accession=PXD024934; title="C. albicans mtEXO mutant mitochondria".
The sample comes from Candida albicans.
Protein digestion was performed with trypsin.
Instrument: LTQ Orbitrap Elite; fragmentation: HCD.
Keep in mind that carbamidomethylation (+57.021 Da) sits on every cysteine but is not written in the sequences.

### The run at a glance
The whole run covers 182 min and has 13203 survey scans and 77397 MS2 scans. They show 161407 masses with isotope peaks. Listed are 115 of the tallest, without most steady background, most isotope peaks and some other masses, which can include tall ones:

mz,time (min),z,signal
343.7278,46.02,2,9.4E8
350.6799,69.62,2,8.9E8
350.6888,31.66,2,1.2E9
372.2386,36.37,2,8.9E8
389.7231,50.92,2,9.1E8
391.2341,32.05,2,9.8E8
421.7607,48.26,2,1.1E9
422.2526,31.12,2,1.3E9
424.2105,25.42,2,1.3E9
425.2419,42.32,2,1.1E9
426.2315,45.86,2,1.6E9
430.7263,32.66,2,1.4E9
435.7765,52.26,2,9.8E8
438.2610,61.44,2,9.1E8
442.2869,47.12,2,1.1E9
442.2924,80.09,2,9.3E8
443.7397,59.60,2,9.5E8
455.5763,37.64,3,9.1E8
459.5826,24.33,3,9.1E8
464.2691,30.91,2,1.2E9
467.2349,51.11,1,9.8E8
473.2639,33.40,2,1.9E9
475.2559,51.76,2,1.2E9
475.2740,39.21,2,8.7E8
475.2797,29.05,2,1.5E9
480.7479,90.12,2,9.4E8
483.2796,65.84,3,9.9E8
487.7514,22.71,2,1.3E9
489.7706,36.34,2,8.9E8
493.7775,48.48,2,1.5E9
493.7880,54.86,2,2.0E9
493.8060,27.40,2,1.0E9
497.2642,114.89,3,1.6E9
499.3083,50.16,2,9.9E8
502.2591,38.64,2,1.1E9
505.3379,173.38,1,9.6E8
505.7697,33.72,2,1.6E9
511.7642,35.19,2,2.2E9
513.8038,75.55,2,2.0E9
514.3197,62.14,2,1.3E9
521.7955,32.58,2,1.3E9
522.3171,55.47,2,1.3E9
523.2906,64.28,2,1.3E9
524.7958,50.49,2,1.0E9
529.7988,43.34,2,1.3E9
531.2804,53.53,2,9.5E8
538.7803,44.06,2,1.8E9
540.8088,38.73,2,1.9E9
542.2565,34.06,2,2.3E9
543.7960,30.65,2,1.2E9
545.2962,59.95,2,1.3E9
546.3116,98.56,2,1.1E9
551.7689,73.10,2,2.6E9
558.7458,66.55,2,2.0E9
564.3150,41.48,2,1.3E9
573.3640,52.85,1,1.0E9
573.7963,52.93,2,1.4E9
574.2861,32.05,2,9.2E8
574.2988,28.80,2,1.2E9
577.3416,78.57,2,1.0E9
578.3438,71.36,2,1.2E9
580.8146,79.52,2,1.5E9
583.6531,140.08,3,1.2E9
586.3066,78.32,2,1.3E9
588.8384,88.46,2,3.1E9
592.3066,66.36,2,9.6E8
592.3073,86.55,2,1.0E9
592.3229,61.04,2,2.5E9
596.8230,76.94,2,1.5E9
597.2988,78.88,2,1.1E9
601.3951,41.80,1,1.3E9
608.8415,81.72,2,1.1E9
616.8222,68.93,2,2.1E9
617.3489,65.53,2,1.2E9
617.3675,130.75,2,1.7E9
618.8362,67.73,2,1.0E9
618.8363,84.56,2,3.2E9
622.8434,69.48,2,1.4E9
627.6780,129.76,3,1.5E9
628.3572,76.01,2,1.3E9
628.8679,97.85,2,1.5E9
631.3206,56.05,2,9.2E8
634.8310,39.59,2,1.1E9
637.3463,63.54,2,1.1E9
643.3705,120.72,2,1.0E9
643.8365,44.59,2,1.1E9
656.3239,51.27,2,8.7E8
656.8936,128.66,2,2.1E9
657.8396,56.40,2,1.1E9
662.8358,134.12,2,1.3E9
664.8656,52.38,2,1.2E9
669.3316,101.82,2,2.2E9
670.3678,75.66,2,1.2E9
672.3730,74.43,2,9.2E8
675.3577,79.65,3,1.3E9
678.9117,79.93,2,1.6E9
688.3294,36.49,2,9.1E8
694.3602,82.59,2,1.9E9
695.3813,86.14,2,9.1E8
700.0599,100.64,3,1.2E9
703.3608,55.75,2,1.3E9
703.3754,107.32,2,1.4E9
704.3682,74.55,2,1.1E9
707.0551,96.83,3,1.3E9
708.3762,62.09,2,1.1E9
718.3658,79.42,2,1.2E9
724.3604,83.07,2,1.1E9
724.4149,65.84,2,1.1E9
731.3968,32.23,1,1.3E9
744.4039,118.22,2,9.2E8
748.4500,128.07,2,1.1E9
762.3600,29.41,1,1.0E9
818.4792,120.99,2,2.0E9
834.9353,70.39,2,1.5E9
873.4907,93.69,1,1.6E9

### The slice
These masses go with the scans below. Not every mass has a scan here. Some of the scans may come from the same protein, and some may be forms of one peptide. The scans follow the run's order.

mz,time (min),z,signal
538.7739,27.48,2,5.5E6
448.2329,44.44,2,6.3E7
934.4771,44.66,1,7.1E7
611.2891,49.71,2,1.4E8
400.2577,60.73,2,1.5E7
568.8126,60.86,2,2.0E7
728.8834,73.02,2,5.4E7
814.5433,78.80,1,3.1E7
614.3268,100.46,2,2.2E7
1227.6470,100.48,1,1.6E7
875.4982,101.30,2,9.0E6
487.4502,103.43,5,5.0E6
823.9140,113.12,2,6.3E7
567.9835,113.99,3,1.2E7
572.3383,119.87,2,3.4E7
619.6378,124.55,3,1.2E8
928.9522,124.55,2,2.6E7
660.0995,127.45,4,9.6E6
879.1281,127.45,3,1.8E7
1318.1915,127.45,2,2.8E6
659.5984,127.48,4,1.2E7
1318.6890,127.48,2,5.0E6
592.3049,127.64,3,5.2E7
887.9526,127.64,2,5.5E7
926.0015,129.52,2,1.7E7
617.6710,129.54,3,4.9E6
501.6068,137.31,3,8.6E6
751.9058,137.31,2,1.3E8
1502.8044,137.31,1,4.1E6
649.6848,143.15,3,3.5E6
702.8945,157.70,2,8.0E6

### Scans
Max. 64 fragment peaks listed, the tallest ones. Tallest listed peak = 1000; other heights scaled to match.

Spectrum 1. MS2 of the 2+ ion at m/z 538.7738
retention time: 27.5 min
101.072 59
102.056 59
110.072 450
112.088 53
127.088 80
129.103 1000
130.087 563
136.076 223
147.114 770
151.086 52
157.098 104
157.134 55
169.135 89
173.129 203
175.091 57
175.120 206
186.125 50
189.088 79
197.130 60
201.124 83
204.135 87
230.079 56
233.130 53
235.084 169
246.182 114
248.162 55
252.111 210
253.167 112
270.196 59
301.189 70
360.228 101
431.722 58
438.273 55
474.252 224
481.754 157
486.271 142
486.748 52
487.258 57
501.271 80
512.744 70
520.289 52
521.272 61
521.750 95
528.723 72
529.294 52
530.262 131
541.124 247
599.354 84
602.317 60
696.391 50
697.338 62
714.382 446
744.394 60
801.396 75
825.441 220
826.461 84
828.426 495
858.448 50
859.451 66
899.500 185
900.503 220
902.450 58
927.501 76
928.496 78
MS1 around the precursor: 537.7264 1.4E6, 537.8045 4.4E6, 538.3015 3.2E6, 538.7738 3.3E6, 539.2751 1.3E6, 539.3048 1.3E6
Assignment: unidentified

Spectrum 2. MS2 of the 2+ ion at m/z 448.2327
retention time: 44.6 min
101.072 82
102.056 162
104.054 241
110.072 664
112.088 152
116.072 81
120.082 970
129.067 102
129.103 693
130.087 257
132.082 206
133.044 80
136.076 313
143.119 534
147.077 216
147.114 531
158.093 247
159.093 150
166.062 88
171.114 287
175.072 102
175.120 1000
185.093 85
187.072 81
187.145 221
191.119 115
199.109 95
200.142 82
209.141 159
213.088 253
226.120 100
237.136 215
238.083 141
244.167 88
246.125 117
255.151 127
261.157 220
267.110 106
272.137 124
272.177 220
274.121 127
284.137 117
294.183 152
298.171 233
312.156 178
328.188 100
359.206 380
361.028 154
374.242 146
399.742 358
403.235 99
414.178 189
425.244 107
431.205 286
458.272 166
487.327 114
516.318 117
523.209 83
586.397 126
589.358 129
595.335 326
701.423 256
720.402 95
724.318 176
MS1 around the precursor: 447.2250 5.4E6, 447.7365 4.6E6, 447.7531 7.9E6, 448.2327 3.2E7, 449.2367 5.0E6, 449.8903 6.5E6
Assignment: SSMEITVK picked at isotope +1 0.30
Identified fragments: immonium E = 102.056 | immonium M = 104.054 | y1-H2O = 129.103 | y1-NH3 = 130.087 | a2 = 147.077 | y1 = 147.114 | b2 = 175.072 | y5 = 589.358 | y6 = 720.402

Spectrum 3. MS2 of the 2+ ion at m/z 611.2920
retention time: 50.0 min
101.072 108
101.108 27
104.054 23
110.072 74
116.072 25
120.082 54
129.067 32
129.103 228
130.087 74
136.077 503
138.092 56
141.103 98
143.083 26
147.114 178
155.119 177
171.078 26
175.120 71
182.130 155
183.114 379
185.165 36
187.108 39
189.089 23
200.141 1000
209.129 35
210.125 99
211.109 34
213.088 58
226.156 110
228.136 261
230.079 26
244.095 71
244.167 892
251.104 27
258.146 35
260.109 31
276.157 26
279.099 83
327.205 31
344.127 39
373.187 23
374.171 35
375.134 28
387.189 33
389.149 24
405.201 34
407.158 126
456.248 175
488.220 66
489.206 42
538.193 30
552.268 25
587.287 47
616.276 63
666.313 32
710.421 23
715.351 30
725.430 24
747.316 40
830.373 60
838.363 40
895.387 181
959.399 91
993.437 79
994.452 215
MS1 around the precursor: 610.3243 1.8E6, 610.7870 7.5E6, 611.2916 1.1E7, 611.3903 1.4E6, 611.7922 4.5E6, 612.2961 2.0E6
Assignment: NIVGGDNFEEK 0.99
Identified fragments: immonium K = 101.108 | immonium F = 120.082 | y1-H2O = 129.103 | y1-NH3 = 130.087 | y1 = 147.114 | a2 = 200.141 | b2-H2O = 210.125 | b2-NH3 = 211.109 | b2 = 228.136 | internal GGD = 230.079 | y2-H2O = 258.146 | y2 = 276.157 | b3 = 327.205 | y3-H2O = 387.189 | y3 = 405.201 | y4 = 552.268 | y5 = 666.313 | y7 = 838.363 | y8 = 895.387 | y9 = 994.452
Probable co-eluting peptide: QVYDQMPDPK, charge 2, m/z 610.79; its peaks: y2 = 244.167 | y4 = 456.248 | y5 = 587.287 | y6 = 715.351 | y7 = 830.373 | y8 = 993.437

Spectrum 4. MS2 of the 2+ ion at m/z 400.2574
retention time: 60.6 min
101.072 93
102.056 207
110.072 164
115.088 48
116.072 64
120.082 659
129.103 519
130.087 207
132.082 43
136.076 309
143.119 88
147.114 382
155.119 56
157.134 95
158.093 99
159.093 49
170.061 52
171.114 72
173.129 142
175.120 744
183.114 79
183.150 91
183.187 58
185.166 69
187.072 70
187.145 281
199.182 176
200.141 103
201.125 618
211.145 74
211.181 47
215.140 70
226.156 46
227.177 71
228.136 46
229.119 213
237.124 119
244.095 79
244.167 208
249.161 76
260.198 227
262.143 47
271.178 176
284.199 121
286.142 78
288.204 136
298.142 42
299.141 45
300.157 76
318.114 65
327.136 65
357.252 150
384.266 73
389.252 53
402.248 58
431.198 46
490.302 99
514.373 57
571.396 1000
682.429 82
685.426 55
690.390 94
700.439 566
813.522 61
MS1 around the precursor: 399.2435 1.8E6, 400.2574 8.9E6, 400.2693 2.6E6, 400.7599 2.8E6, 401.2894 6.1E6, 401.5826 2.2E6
Assignment: VEGLLIR 0.95
Identified fragments: immonium E = 102.056 | y1-NH3 = 158.093 | y1 = 175.120 | a2 = 201.125 | b2 = 229.119 | y2-NH3 = 271.178 | internal GLL = 284.199 | b3 = 286.142 | y2 = 288.204 | internal EGL = 300.157 | y3-NH3 = 384.266 | y4 = 514.373 | y5 = 571.396 | y6-H2O = 682.429 | y6 = 700.439

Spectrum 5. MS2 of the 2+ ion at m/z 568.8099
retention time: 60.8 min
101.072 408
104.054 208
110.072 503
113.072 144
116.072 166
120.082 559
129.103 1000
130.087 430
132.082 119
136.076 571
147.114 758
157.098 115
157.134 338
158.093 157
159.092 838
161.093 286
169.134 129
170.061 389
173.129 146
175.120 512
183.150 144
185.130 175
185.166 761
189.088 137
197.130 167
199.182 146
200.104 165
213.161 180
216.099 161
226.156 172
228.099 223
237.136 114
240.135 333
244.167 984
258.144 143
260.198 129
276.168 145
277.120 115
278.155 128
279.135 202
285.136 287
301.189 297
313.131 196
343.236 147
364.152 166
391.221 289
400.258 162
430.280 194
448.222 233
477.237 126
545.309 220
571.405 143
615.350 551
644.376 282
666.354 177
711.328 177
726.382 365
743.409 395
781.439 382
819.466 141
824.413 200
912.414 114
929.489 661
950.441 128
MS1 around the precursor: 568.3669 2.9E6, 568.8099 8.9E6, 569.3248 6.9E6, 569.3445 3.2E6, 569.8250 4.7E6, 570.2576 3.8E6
Assignment: TSQSFEIVPK picked at isotope +1 0.75
Identified fragments: immonium Q = 101.072 | immonium F = 120.082 | y1-H2O = 129.103 | y1-NH3 = 130.087 | y1 = 147.114 | a2 = 161.093 | b2 = 189.088 | y2-H2O = 226.156 | y2 = 244.167 | y3 = 343.236 | y7 = 819.466

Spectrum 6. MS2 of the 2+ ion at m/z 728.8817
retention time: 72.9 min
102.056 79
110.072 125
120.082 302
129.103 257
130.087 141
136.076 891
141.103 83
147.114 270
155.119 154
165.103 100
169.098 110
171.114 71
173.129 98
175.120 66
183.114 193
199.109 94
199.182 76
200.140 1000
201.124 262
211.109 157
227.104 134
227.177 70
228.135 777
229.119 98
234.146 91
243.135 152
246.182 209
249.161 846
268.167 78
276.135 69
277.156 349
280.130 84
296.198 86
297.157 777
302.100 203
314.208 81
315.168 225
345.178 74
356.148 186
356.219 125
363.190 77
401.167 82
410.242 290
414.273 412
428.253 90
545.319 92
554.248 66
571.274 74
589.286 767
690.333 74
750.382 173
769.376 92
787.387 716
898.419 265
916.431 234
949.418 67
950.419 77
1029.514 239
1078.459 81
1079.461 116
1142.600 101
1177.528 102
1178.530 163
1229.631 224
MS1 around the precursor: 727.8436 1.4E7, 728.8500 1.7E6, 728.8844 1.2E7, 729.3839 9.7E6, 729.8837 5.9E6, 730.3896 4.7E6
Assignment: NLSLIEPTPEESK 0.99
Identified fragments: immonium E = 102.056 | y1-H2O = 129.103 | y1-NH3 = 130.087 | y1 = 147.114 | internal PT-CO = 171.114 | internal LS-CO = 173.129 | internal LS-H2O = 183.114 | internal PT = 199.109 | internal LI-CO = 199.182 | a2 = 200.140 | internal LS = 201.124 | b2-NH3 = 211.109 | internal EP = 227.104 | internal LI = 227.177 | b2 = 228.135 | y2 = 234.146 | internal IE = 243.135 | internal LSL-H2O = 296.198 | b3-H2O = 297.157 | internal LSL = 314.208 | b3 = 315.168 | y3-H2O = 345.178 | internal PEE = 356.148 | internal LIE = 356.219 | y3 = 363.190 | b4-H2O = 410.242 | b4 = 428.253 | internal PTPEE = 554.248 | y5-H2O = 571.274 | y5 = 589.286 | y6 = 690.333 | y7-H2O = 769.376 | y7 = 787.387 | y8-H2O = 898.419 | y8 = 916.431 | y9 = 1029.514 | y10 = 1142.600 | y11 = 1229.631

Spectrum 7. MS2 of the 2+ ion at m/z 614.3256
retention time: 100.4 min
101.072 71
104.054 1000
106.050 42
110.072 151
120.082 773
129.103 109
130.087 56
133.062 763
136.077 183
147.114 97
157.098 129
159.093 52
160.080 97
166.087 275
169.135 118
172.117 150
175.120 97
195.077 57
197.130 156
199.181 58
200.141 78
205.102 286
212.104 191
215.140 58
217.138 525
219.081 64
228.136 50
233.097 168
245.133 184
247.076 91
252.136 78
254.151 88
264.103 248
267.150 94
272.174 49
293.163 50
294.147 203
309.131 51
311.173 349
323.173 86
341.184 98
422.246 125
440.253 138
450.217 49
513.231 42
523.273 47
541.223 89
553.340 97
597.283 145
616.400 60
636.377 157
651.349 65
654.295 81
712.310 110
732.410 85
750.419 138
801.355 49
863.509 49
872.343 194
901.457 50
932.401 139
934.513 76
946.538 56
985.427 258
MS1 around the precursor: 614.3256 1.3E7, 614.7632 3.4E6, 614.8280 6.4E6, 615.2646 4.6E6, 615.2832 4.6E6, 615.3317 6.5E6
Assignment: NPVPVGSVLTMN 0.99
Identified fragments: immonium M = 104.054 | y1 = 133.062 | b2-NH3 = 195.077 | b2 = 212.104 | y2-NH3 = 247.076 | internal PVG = 254.151 | y2 = 264.103 | b3-H2O = 293.163 | b3-NH3 = 294.147 | b3 = 311.173 | internal PVGS = 341.184 | internal PVGSV = 440.253 | internal PVGSVL = 553.340 | b7 = 651.349 | b8-H2O = 732.410 | b8 = 750.419 | b9 = 863.509 | b10-H2O = 946.538

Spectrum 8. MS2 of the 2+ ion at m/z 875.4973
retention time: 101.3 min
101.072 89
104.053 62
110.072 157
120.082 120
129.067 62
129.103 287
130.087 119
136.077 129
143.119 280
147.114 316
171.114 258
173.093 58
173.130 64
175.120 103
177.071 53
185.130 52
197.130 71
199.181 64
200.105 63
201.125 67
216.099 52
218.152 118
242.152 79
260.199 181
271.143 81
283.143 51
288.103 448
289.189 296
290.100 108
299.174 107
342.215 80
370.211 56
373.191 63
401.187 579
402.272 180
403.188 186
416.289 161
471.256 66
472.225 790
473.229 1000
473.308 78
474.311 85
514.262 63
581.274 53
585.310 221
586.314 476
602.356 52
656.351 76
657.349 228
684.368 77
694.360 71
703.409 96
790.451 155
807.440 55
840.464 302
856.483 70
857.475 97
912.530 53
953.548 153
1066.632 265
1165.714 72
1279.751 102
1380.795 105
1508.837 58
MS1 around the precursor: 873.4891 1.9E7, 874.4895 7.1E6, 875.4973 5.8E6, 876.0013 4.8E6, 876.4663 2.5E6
Assignment: AVAGATNVLIHTADGVLK 0.99
Identified fragments: immonium H = 110.072 | y1-H2O = 129.103 | y1-NH3 = 130.087 | a2 = 143.119 | y1 = 147.114 | b2 = 171.114 | internal AGA = 200.105 | b3 = 242.152 | y2 = 260.199 | b4 = 299.174 | a5 = 342.215 | b5 = 370.211 | y4 = 416.289 | b6 = 471.256 | b7 = 585.310 | y6 = 602.356 | b8 = 684.368 | y7 = 703.409 | y16++ = 790.451 | y8 = 840.464 | y9 = 953.548 | y10 = 1066.632 | y12 = 1279.751 | y13 = 1380.795

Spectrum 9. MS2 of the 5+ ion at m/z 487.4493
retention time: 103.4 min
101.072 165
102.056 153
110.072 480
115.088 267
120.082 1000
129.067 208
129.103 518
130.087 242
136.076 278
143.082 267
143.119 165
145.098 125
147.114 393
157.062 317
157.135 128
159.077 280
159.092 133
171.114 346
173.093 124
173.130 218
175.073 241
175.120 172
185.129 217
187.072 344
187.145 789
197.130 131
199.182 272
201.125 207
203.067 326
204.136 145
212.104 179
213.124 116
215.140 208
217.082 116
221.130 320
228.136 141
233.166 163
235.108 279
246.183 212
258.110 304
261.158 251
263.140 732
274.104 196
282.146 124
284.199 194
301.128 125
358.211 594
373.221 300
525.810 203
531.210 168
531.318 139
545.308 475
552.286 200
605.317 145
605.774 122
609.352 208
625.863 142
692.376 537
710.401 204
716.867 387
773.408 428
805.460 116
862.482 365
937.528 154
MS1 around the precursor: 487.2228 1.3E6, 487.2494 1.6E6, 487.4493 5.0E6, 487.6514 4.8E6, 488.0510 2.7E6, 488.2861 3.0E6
Assignment: SDAADAAATILSELHDEKVHPNK picked at isotope +1 0.90
Identified fragments: immonium E = 102.056 | immonium H = 110.072 | y1-H2O = 129.103 | y1-NH3 = 130.087 | y1 = 147.114 | a2 = 175.073 | b2 = 203.067 | internal DAA = 258.110 | y2 = 261.158 | b3 = 274.104 | y3 = 358.211 | b6 = 531.210 | y9++ = 552.286 | y12++ = 716.867 | y13++ = 773.408

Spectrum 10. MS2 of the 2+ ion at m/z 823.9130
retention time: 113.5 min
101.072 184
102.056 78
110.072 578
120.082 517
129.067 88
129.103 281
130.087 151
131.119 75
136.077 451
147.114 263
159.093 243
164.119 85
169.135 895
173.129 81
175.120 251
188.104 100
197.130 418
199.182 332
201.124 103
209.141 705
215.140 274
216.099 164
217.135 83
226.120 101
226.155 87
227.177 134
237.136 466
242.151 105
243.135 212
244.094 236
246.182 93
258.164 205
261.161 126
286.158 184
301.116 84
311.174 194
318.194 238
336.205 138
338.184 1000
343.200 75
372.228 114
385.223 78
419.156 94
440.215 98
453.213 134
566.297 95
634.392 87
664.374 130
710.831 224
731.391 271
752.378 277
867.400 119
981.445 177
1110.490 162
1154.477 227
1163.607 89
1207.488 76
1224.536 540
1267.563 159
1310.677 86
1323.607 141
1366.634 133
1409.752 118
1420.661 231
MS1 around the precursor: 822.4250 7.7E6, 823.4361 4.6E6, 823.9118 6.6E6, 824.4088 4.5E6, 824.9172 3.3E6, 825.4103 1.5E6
Assignment: LLPVNENDWIDYR 0.99
Identified fragments: immonium E = 102.056 | immonium Y = 136.077 | immonium W = 159.093 | y1 = 175.120 | a2 = 199.182 | b2 = 227.177 | internal PVN = 311.174 | y2 = 338.184 | internal PVNE = 440.215 | y3 = 453.213 | y4 = 566.297 | y11++ = 710.831 | y5 = 752.378 | y6 = 867.400 | y7 = 981.445 | y8 = 1110.490 | y9 = 1224.536 | y10 = 1323.607 | y11 = 1420.661
Probable co-eluting peptide: HVVFGEVVDGFDVVK, charge 2, m/z 823.44; its peaks: y1 = 147.114 | b2 = 237.136 | y2 = 246.182 | b3 = 336.205 | y6 = 664.374 | y11 = 1163.607 | y12 = 1310.677

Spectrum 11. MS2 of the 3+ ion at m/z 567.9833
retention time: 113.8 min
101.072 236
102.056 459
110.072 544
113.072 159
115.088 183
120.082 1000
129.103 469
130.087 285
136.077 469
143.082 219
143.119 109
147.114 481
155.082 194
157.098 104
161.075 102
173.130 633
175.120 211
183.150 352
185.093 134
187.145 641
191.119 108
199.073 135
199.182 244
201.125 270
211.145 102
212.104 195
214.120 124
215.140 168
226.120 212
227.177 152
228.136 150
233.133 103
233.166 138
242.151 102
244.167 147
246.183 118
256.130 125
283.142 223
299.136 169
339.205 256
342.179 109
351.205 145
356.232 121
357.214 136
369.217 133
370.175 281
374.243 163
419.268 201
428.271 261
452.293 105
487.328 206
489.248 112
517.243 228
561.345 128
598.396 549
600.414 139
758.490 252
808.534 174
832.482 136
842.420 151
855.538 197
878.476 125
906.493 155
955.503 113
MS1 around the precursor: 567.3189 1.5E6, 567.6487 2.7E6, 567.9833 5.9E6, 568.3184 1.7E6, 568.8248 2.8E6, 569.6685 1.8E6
Assignment: SPNAFLSEPGTLIQVK picked at isotope +1 0.99
Identified fragments: immonium Q = 101.072 | immonium E = 102.056 | immonium F = 120.082 | y1-H2O = 129.103 | y1-NH3 = 130.087 | y1 = 147.114 | a2 = 157.098 | b2 = 185.093 | y4++ = 244.167 | y2 = 246.183 | internal PGT = 256.130 | internal PNA = 283.142 | b3 = 299.136 | a4 = 342.179 | y3-H2O = 356.232 | y3-NH3 = 357.214 | internal PGTL = 369.217 | b4 = 370.175 | y3 = 374.243 | y8-H2O++ = 419.268 | y8++ = 428.271 | y4 = 487.328 | a5 = 489.248 | b5 = 517.243 | y5 = 600.414 | y7 = 758.490 | y8 = 855.538

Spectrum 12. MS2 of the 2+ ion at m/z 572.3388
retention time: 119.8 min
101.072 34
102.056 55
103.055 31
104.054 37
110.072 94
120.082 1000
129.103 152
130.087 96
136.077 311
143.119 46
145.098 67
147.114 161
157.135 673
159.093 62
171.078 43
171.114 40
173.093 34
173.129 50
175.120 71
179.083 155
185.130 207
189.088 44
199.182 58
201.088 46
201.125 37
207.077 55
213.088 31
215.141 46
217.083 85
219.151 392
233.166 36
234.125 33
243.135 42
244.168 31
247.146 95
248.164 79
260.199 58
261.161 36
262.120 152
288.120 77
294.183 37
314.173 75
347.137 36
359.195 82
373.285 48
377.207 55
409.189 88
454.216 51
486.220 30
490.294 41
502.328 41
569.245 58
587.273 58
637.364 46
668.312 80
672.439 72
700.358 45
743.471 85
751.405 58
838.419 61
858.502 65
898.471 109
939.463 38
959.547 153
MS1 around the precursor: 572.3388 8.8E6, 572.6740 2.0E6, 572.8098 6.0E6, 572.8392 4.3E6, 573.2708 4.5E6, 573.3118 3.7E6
Assignment: AITDAVAELIK 0.99
Identified fragments: immonium E = 102.056 | y1-H2O = 129.103 | y1-NH3 = 130.087 | y1 = 147.114 | a2 = 157.135 | b2 = 185.130 | y2 = 260.199 | internal TDA = 288.120 | internal AEL = 314.173 | y3 = 373.285 | y4 = 502.328 | y6 = 672.439 | y7 = 743.471 | y8 = 858.502 | y9 = 959.547
Probable co-eluting peptide: FVFNFIETK, charge 2, m/z 572.81; its peaks: b2 = 247.146 | y2 = 248.164 | y3 = 377.207 | y4 = 490.294 | y5 = 637.364 | y6 = 751.405 | y7 = 898.471

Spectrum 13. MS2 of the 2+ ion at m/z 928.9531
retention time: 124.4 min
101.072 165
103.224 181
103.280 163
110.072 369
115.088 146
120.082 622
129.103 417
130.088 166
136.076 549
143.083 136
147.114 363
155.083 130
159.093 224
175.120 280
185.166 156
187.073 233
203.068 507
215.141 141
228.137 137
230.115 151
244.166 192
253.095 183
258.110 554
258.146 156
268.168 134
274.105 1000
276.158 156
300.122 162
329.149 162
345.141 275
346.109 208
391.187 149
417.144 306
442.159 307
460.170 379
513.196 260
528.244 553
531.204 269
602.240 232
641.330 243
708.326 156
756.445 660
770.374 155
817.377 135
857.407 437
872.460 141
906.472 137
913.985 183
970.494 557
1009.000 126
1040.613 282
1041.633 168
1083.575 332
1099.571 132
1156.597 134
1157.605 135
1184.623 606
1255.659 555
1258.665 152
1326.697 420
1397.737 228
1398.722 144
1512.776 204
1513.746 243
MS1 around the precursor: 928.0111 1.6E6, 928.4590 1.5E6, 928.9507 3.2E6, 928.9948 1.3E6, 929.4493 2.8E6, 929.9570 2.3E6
Assignment: SDAADAAATILSELHDEK 0.99
Identified fragments: immonium H = 110.072 | internal AA-CO = 115.088 | y1-H2O = 129.103 | y1-NH3 = 130.088 | internal AA = 143.083 | y1 = 147.114 | internal DA = 187.073 | b2 = 203.068 | internal TI = 215.141 | internal HD = 253.095 | internal DAA = 258.110 | y2-H2O = 258.146 | b3 = 274.105 | y2 = 276.158 | internal AADA = 329.149 | b4 = 345.141 | y3 = 391.187 | b5-H2O = 442.159 | b5 = 460.170 | b6-H2O = 513.196 | y4 = 528.244 | b6 = 531.204 | b7 = 602.240 | y5 = 641.330 | y6 = 770.374 | y7 = 857.407 | y8 = 970.494 | y9 = 1083.575 | y10 = 1184.623 | y11 = 1255.659 | y12 = 1326.697 | y13 = 1397.737 | y14 = 1512.776

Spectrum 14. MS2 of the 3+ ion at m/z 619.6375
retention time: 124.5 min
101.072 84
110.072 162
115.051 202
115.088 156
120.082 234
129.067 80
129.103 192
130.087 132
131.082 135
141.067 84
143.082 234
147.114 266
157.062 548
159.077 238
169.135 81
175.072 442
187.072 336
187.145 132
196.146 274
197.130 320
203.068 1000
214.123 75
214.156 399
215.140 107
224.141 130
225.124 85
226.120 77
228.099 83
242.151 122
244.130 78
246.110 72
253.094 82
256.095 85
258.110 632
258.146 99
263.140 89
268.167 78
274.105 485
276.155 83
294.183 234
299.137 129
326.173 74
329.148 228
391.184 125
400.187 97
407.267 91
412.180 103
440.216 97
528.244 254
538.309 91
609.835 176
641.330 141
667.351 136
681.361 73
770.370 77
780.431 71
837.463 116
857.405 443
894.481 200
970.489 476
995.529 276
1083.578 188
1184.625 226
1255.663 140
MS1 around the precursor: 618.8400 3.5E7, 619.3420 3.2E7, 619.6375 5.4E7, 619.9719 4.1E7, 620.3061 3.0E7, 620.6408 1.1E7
Same neutral mass as scan 13, in a different charge state and at about the same time. The peaks in common include scan 13's y4, y5, y6, y7, y8, y9, y10 and y11.
Assignment: SDAADAAATILSELHDEK 0.99
Identified fragments: immonium H = 110.072 | y1-H2O = 129.103 | y1-NH3 = 130.087 | y1 = 147.114 | a2 = 175.072 | b2 = 203.068 | internal AAT-H2O = 226.120 | internal AAT = 244.130 | a3 = 246.110 | b3-H2O = 256.095 | internal DAA = 258.110 | y2-H2O = 258.146 | b3 = 274.105 | y2 = 276.155 | internal AADA = 329.148 | y3 = 391.184 | y4 = 528.244 | y5 = 641.330 | y6 = 770.370 | y7 = 857.405 | y8 = 970.489 | y9 = 1083.578 | y10 = 1184.625 | y11 = 1255.663
Probable co-eluting peptide: QLTGGIEMLFK, charge 2, m/z 618.84; its peaks: b2 = 242.151 | y2 = 294.183 | y3 = 407.267 | y4 = 538.309 | y5 = 667.351 | y7 = 837.463 | y8 = 894.481 | y9 = 995.529

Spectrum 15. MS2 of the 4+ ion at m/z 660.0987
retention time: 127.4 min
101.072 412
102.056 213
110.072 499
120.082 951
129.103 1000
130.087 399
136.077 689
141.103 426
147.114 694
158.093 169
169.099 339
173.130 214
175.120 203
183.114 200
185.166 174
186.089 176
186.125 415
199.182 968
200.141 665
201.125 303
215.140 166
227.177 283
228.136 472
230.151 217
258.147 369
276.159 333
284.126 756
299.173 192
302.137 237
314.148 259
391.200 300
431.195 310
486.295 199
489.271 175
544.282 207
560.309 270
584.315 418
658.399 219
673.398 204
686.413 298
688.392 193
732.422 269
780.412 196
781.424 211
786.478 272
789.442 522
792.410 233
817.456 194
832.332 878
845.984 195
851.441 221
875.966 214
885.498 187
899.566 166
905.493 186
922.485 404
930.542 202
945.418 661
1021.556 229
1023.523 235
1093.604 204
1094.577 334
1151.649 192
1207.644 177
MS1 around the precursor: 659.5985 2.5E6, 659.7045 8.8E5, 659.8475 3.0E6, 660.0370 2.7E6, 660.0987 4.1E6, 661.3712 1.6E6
Assignment: TKEDQDDIINAQIDHILLANVEK picked at isotope +2 0.99
Identified fragments: immonium Q = 101.072 | immonium E = 102.056 | immonium H = 110.072 | y1-H2O = 129.103 | y1-NH3 = 130.087 | y1 = 147.114 | b2 = 230.151 | y2-H2O = 258.147 | y2 = 276.159 | internal INA = 299.173 | internal NAQ = 314.148 | y4 = 489.271 | y5 = 560.309 | y6 = 673.398 | y12-NH3++ = 688.392 | y13++ = 732.422 | y7 = 786.478 | y14++ = 789.442 | b7 = 832.332 | y15++ = 845.984 | y8 = 899.566 | b8 = 945.418 | y10 = 1151.649

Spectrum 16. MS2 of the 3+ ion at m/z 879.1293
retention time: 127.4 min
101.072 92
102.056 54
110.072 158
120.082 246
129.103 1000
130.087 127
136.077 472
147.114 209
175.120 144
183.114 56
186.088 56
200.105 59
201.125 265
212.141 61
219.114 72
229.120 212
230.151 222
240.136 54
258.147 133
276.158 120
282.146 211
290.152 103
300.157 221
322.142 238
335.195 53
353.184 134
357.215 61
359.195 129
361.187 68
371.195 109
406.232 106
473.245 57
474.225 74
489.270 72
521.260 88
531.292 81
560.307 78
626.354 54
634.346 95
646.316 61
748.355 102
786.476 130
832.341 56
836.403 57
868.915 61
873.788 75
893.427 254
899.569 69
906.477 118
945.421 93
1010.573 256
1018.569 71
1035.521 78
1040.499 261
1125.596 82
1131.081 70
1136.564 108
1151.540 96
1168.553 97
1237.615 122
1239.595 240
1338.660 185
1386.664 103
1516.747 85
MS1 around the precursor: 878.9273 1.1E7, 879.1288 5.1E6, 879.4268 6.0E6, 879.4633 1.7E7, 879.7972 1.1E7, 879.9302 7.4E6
Assignment: TKEDQDDIINAQIDHILLANVEK 0.99
Identified fragments: immonium Q = 101.072 | immonium E = 102.056 | immonium H = 110.072 | y1-H2O = 129.103 | y1-NH3 = 130.087 | y1 = 147.114 | b2-H2O = 212.141 | b2 = 230.151 | y2-H2O = 258.147 | y2 = 276.158 | y3-H2O = 357.215 | b3 = 359.195 | b4 = 474.225 | y4 = 489.270 | y5 = 560.307 | y7 = 786.476 | b7 = 832.341 | b15++ = 868.915 | y8 = 899.569 | b8 = 945.421 | b9-H2O = 1040.499 | b20++ = 1131.081
Probable co-eluting peptide: KLDFEDPTILFYTR, charge 2, m/z 879.47; its peaks: y1 = 175.120 | b6 = 748.355 | y8 = 1010.573 | y9 = 1125.596 | y12 = 1516.747

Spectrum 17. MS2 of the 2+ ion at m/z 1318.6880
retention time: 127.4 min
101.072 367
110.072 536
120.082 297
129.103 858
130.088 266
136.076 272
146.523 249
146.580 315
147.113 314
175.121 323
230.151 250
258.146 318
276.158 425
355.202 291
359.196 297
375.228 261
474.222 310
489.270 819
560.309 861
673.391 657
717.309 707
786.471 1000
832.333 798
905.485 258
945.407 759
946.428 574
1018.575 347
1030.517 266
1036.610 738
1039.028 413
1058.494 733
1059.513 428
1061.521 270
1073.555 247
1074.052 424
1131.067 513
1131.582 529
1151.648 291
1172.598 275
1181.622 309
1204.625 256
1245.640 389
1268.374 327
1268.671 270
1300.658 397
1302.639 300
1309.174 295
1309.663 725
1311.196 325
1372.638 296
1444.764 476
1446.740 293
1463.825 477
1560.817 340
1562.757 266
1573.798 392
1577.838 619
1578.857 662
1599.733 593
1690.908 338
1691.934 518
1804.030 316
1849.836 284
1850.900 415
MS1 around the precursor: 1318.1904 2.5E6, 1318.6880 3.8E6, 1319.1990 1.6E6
Compared with scan 16, the neutral mass is about 1.00 Da heavier. Shared peaks include scan 16's b4, b7, b8, y1, y2, y4, y5 and y7. Shifted by that mass, divided by the ion's charge: that scan's b20++ to 1131.582.
Assignment: TKEDQDDIIN[+0.9840]AQIDHILLANVEK 0.85
Identified fragments: immonium Q = 101.072 | immonium H = 110.072 | y1-H2O = 129.103 | y1-NH3 = 130.088 | y1 = 147.113 | b2 = 230.151 | y2-H2O = 258.146 | y2 = 276.158 | b3 = 359.196 | y3 = 375.228 | b4 = 474.222 | y4 = 489.270 | y5 = 560.309 | y6 = 673.391 | b6 = 717.309 | y7 = 786.471 | b7 = 832.333 | b8 = 945.407 | b18-NH3++ = 1030.517 | y9 = 1036.610 | b18++ = 1039.028 | b9 = 1058.494 | y19-NH3++ = 1073.555 | y19-NH3++ isotope = 1074.052 | y20-NH3++ = 1131.067 | b20++ = 1131.582 | y10 = 1151.648 | b21-NH3++ = 1172.598 | b22++ = 1245.640 | p-H2O++ = 1309.663 | b12 = 1372.638 | y13 = 1463.825 | y14-H2O = 1560.817 | y14 = 1578.857 | y15 = 1691.934 | b16 = 1850.900

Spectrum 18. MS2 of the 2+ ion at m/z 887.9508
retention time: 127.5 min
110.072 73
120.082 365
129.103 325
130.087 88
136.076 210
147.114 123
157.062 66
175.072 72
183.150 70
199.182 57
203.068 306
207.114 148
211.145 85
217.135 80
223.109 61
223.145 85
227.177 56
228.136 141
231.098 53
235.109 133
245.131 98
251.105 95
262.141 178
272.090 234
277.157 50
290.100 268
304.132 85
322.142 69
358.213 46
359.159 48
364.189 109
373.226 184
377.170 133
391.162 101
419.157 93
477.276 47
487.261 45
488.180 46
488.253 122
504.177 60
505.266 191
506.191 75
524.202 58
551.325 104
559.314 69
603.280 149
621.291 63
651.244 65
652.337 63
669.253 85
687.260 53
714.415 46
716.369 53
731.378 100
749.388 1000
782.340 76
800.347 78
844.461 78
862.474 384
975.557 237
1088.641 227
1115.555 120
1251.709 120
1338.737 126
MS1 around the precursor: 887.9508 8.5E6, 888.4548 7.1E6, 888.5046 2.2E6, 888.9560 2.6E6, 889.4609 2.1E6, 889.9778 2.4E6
Assignment: SDSFSYLILPFKDDK 0.99
Identified fragments: immonium F = 120.082 | y1-H2O = 129.103 | y1-NH3 = 130.087 | immonium Y = 136.076 | y1 = 147.114 | a2 = 175.072 | internal LP-CO = 183.150 | internal LI-CO = 199.182 | b2 = 203.068 | internal SF-CO = 207.114 | internal LP = 211.145 | internal PF-CO = 217.135 | internal SY-CO = 223.109 | internal LI = 227.177 | internal SF = 235.109 | internal PF = 245.131 | internal SY = 251.105 | y2 = 262.141 | b3-H2O = 272.090 | internal YL = 277.157 | b3 = 290.100 | internal SFS-H2O = 304.132 | internal SFS = 322.142 | internal LPF = 358.213 | y3-H2O = 359.159 | internal SYL = 364.189 | internal PFK = 373.226 | y3 = 377.170 | b4-H2O = 419.157 | internal SYLI = 477.276 | internal PFKD = 488.253 | y4 = 505.266 | b5-H2O = 506.191 | b5 = 524.202 | internal PFKDD = 603.280 | y5 = 652.337 | b6-H2O = 669.253 | b6 = 687.260 | y6-H2O = 731.378 | y6 = 749.388 | b7-H2O = 782.340 | b7 = 800.347 | y7-H2O = 844.461 | y7 = 862.474 | y8 = 975.557 | y9 = 1088.641 | y10 = 1251.709 | y11 = 1338.737

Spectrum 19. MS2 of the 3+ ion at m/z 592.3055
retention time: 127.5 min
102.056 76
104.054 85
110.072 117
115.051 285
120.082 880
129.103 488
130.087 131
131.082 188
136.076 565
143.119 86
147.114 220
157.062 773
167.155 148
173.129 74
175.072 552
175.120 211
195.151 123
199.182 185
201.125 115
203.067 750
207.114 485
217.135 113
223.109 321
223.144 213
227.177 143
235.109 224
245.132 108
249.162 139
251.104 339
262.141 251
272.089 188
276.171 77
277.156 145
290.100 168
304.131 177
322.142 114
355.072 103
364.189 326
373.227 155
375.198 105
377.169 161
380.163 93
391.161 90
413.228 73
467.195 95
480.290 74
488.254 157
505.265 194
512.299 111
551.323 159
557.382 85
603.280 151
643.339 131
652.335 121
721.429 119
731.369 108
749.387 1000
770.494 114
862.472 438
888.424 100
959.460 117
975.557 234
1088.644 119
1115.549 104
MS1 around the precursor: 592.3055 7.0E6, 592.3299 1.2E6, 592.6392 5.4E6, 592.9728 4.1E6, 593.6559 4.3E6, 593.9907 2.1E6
Same neutral mass as scan 18, at another charge and at about the same time. Shared peaks include scan 18's y2, y3, y4, y5, y6, y7, y8 and y9.
Assignment: SDSFSYLILPFKDDK 0.99
Identified fragments: immonium F = 120.082 | y1-H2O = 129.103 | y1-NH3 = 130.087 | immonium Y = 136.076 | y1 = 147.114 | a2 = 175.072 | internal LI-CO = 199.182 | b2 = 203.067 | internal SF-CO = 207.114 | internal PF-CO = 217.135 | internal SY-CO = 223.109 | internal LI = 227.177 | internal SF = 235.109 | internal PF = 245.132 | internal YL-CO = 249.162 | internal SY = 251.104 | y2 = 262.141 | b3-H2O = 272.089 | internal FK = 276.171 | internal YL = 277.156 | b3 = 290.100 | internal SFS-H2O = 304.131 | internal SFS = 322.142 | internal SYL = 364.189 | internal PFK = 373.227 | y6++ = 375.198 | y3 = 377.169 | internal PFKD = 488.254 | y4 = 505.265 | internal PFKDD = 603.280 | y5 = 652.335 | y6 = 749.387 | y7 = 862.472 | y8 = 975.557 | y9 = 1088.644

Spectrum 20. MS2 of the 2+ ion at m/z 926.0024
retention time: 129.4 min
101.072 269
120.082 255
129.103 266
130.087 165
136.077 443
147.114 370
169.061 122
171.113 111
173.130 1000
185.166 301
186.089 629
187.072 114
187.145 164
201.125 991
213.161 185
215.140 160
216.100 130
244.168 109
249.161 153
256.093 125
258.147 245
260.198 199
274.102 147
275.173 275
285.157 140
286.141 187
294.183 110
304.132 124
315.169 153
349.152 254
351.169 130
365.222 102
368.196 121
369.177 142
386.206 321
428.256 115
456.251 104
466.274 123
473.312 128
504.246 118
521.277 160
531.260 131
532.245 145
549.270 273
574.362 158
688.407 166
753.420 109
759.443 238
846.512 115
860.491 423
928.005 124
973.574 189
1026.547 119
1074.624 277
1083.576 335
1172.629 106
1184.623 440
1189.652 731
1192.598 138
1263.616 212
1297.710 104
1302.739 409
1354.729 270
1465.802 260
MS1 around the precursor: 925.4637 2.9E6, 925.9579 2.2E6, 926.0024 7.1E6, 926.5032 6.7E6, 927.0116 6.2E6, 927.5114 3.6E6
Assignment: SLGQYIDTLTANTNVIK 0.99
Identified fragments: immonium Q = 101.072 | y1-H2O = 129.103 | y1-NH3 = 130.087 | immonium Y = 136.077 | y1 = 147.114 | internal LG = 171.113 | a2 = 173.130 | internal VI-CO = 185.166 | internal GQ = 186.089 | internal TL-CO = 187.145 | b2 = 201.125 | internal VI = 213.161 | internal TL = 215.140 | internal NT = 216.100 | b3 = 258.147 | y2 = 260.198 | internal TNV = 315.169 | internal GQY = 349.152 | b4-H2O = 368.196 | b4-NH3 = 369.177 | b4 = 386.206 | internal TNVI = 428.256 | y4 = 473.312 | a5 = 521.277 | b5-H2O = 531.260 | b5-NH3 = 532.245 | b5 = 549.270 | y5 = 574.362 | y6 = 688.407 | y7 = 759.443 | y8 = 860.491 | y9 = 973.574 | y10 = 1074.624 | y11-NH3 = 1172.629 | y11 = 1189.652 | y12 = 1302.739 | y13 = 1465.802

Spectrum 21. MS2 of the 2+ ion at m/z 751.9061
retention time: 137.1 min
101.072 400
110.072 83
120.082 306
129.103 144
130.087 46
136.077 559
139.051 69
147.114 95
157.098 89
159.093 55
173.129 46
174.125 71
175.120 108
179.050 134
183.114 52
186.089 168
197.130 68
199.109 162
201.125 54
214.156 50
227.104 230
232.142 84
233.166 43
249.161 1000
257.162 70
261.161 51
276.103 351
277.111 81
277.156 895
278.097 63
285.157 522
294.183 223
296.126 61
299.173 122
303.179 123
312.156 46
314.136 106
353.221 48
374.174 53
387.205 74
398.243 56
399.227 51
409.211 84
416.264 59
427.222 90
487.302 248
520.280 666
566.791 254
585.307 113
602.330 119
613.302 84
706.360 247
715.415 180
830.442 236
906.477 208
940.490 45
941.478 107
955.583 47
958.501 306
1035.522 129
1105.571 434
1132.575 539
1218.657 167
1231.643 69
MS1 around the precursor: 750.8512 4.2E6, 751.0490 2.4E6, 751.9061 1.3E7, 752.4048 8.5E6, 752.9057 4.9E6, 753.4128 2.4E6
Assignment: VGQLFQDLDALAGR 0.99
Identified fragments: immonium Q = 101.072 | immonium F = 120.082 | a2 = 129.103 | b2 = 157.098 | y1 = 175.120 | y2 = 232.142 | a3 = 257.162 | b3 = 285.157 | internal GQL = 299.173 | y3 = 303.179 | b4 = 398.243 | y4 = 416.264 | y5 = 487.302 | y6-NH3 = 585.307 | y6 = 602.330 | y7 = 715.415 | y8 = 830.442 | y9-H2O = 940.490 | y9-NH3 = 941.478 | y9 = 958.501 | y10 = 1105.571 | y11 = 1218.657

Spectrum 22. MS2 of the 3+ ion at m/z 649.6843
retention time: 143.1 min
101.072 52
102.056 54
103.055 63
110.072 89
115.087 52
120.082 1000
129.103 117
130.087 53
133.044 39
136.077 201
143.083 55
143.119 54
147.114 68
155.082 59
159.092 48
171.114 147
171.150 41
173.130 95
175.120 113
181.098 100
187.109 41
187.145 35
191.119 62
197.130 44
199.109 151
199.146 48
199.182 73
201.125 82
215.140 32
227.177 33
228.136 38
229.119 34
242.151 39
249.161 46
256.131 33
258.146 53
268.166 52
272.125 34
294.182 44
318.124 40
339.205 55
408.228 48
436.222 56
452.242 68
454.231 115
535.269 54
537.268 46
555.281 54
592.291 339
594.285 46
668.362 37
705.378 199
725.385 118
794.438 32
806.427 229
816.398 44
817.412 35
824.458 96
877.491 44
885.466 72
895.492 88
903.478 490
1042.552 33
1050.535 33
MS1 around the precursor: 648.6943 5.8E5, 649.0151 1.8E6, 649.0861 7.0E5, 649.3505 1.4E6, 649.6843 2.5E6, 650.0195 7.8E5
Assignment: no peptide assigned

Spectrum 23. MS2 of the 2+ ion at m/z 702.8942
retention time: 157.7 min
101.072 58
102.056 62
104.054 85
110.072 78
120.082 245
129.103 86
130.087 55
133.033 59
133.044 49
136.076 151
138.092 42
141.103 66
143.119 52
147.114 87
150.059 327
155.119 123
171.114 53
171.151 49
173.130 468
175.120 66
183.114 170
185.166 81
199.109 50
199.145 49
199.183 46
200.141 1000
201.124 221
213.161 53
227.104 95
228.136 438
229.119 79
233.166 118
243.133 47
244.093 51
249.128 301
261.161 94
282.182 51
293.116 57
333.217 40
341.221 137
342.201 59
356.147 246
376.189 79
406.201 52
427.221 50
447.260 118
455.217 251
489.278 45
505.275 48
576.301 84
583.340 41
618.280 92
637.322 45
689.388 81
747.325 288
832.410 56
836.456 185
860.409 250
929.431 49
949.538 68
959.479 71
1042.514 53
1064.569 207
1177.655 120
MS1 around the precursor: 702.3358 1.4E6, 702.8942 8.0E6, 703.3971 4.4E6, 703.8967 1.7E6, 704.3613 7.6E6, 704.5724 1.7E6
Assignment: NLIDIFLENSVK 0.99
Identified fragments: immonium E = 102.056 | immonium F = 120.082 | y1-H2O = 129.103 | y1-NH3 = 130.087 | y1 = 147.114 | a2 = 200.141 | b2 = 228.136 | y3 = 333.217 | b3 = 341.221 | internal DIF = 376.189 | y4 = 447.260 | internal IDIF = 489.278 | y5 = 576.301 | y6 = 689.388 | y7 = 836.456 | y8 = 949.538 | y9 = 1064.569 | y10 = 1177.655

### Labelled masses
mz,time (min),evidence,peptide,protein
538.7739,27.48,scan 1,unknown,-
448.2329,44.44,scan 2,SSMEITVK picked at isotope +1 (only a guess),"HotDog ACOT-type domain-containing protein (Q5A5V8), if the peptide is right"
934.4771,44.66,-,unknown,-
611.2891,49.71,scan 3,NIVGGDNFEEK,SLA2
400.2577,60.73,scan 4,VEGLLIR,SLA2
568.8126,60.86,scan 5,TSQSFEIVPK picked at isotope +1 (uncertain),-
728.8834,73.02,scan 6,NLSLIEPTPEESK,HotDog ACOT-type domain-containing protein (Q5A5V8)
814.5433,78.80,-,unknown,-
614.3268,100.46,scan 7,NPVPVGSVLTMN,HotDog ACOT-type domain-containing protein (Q5A5V8)
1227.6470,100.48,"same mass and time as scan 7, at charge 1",NPVPVGSVLTMN,HotDog ACOT-type domain-containing protein (Q5A5V8)
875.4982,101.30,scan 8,AVAGATNVLIHTADGVLK,SLA2
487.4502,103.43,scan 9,SDAADAAATILSELHDEKVHPNK picked at isotope +1,HotDog ACOT-type domain-containing protein (Q5A5V8)
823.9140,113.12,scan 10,LLPVNENDWIDYR,HotDog ACOT-type domain-containing protein (Q5A5V8)
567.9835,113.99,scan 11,SPNAFLSEPGTLIQVK picked at isotope +1,HotDog ACOT-type domain-containing protein (Q5A5V8)
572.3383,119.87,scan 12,AITDAVAELIK,SLA2
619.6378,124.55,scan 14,SDAADAAATILSELHDEK,HotDog ACOT-type domain-containing protein (Q5A5V8)
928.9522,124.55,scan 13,SDAADAAATILSELHDEK,HotDog ACOT-type domain-containing protein (Q5A5V8)
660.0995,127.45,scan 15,TKEDQDDIINAQIDHILLANVEK picked at isotope +2,SLA2
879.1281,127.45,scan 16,TKEDQDDIINAQIDHILLANVEK,SLA2
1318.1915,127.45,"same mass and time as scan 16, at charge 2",TKEDQDDIINAQIDHILLANVEK,SLA2
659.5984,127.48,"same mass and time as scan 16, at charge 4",TKEDQDDIINAQIDHILLANVEK,SLA2
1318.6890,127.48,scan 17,TKEDQDDIIN[+0.9840]AQIDHILLANVEK,SLA2
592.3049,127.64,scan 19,SDSFSYLILPFKDDK,HotDog ACOT-type domain-containing protein (Q5A5V8)
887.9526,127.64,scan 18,SDSFSYLILPFKDDK,HotDog ACOT-type domain-containing protein (Q5A5V8)
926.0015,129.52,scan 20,SLGQYIDTLTANTNVIK,SLA2
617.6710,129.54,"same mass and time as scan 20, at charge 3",SLGQYIDTLTANTNVIK,SLA2
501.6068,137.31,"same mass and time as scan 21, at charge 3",VGQLFQDLDALAGR,HotDog ACOT-type domain-containing protein (Q5A5V8)
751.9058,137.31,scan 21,VGQLFQDLDALAGR,HotDog ACOT-type domain-containing protein (Q5A5V8)
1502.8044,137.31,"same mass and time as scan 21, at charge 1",VGQLFQDLDALAGR,HotDog ACOT-type domain-containing protein (Q5A5V8)
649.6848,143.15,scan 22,unknown,-
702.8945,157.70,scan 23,NLIDIFLENSVK,SLA2

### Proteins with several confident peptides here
- Scans 3, 4, 8, 12, 15, 16, 17, 20 and 23: 7 peptides of Sla2p (SLA2, A0A1D8PRF5). These scans cover residues 617-639, 642-653, 738-748, 798-814, 872-882, 919-936 and 994-1000 of its 1063 residues.
- Scans 6, 7, 9, 10, 11, 13, 14, 18, 19 and 21: 8 peptides of HotDog ACOT-type domain-containing protein (CAALFM_C404160WA, Q5A5V8). These scans cover residues 45-67, 106-120, 135-148, 249-261, 276-288, 375-386 and 424-439 of its 507 residues. Scan 2 may belong here too.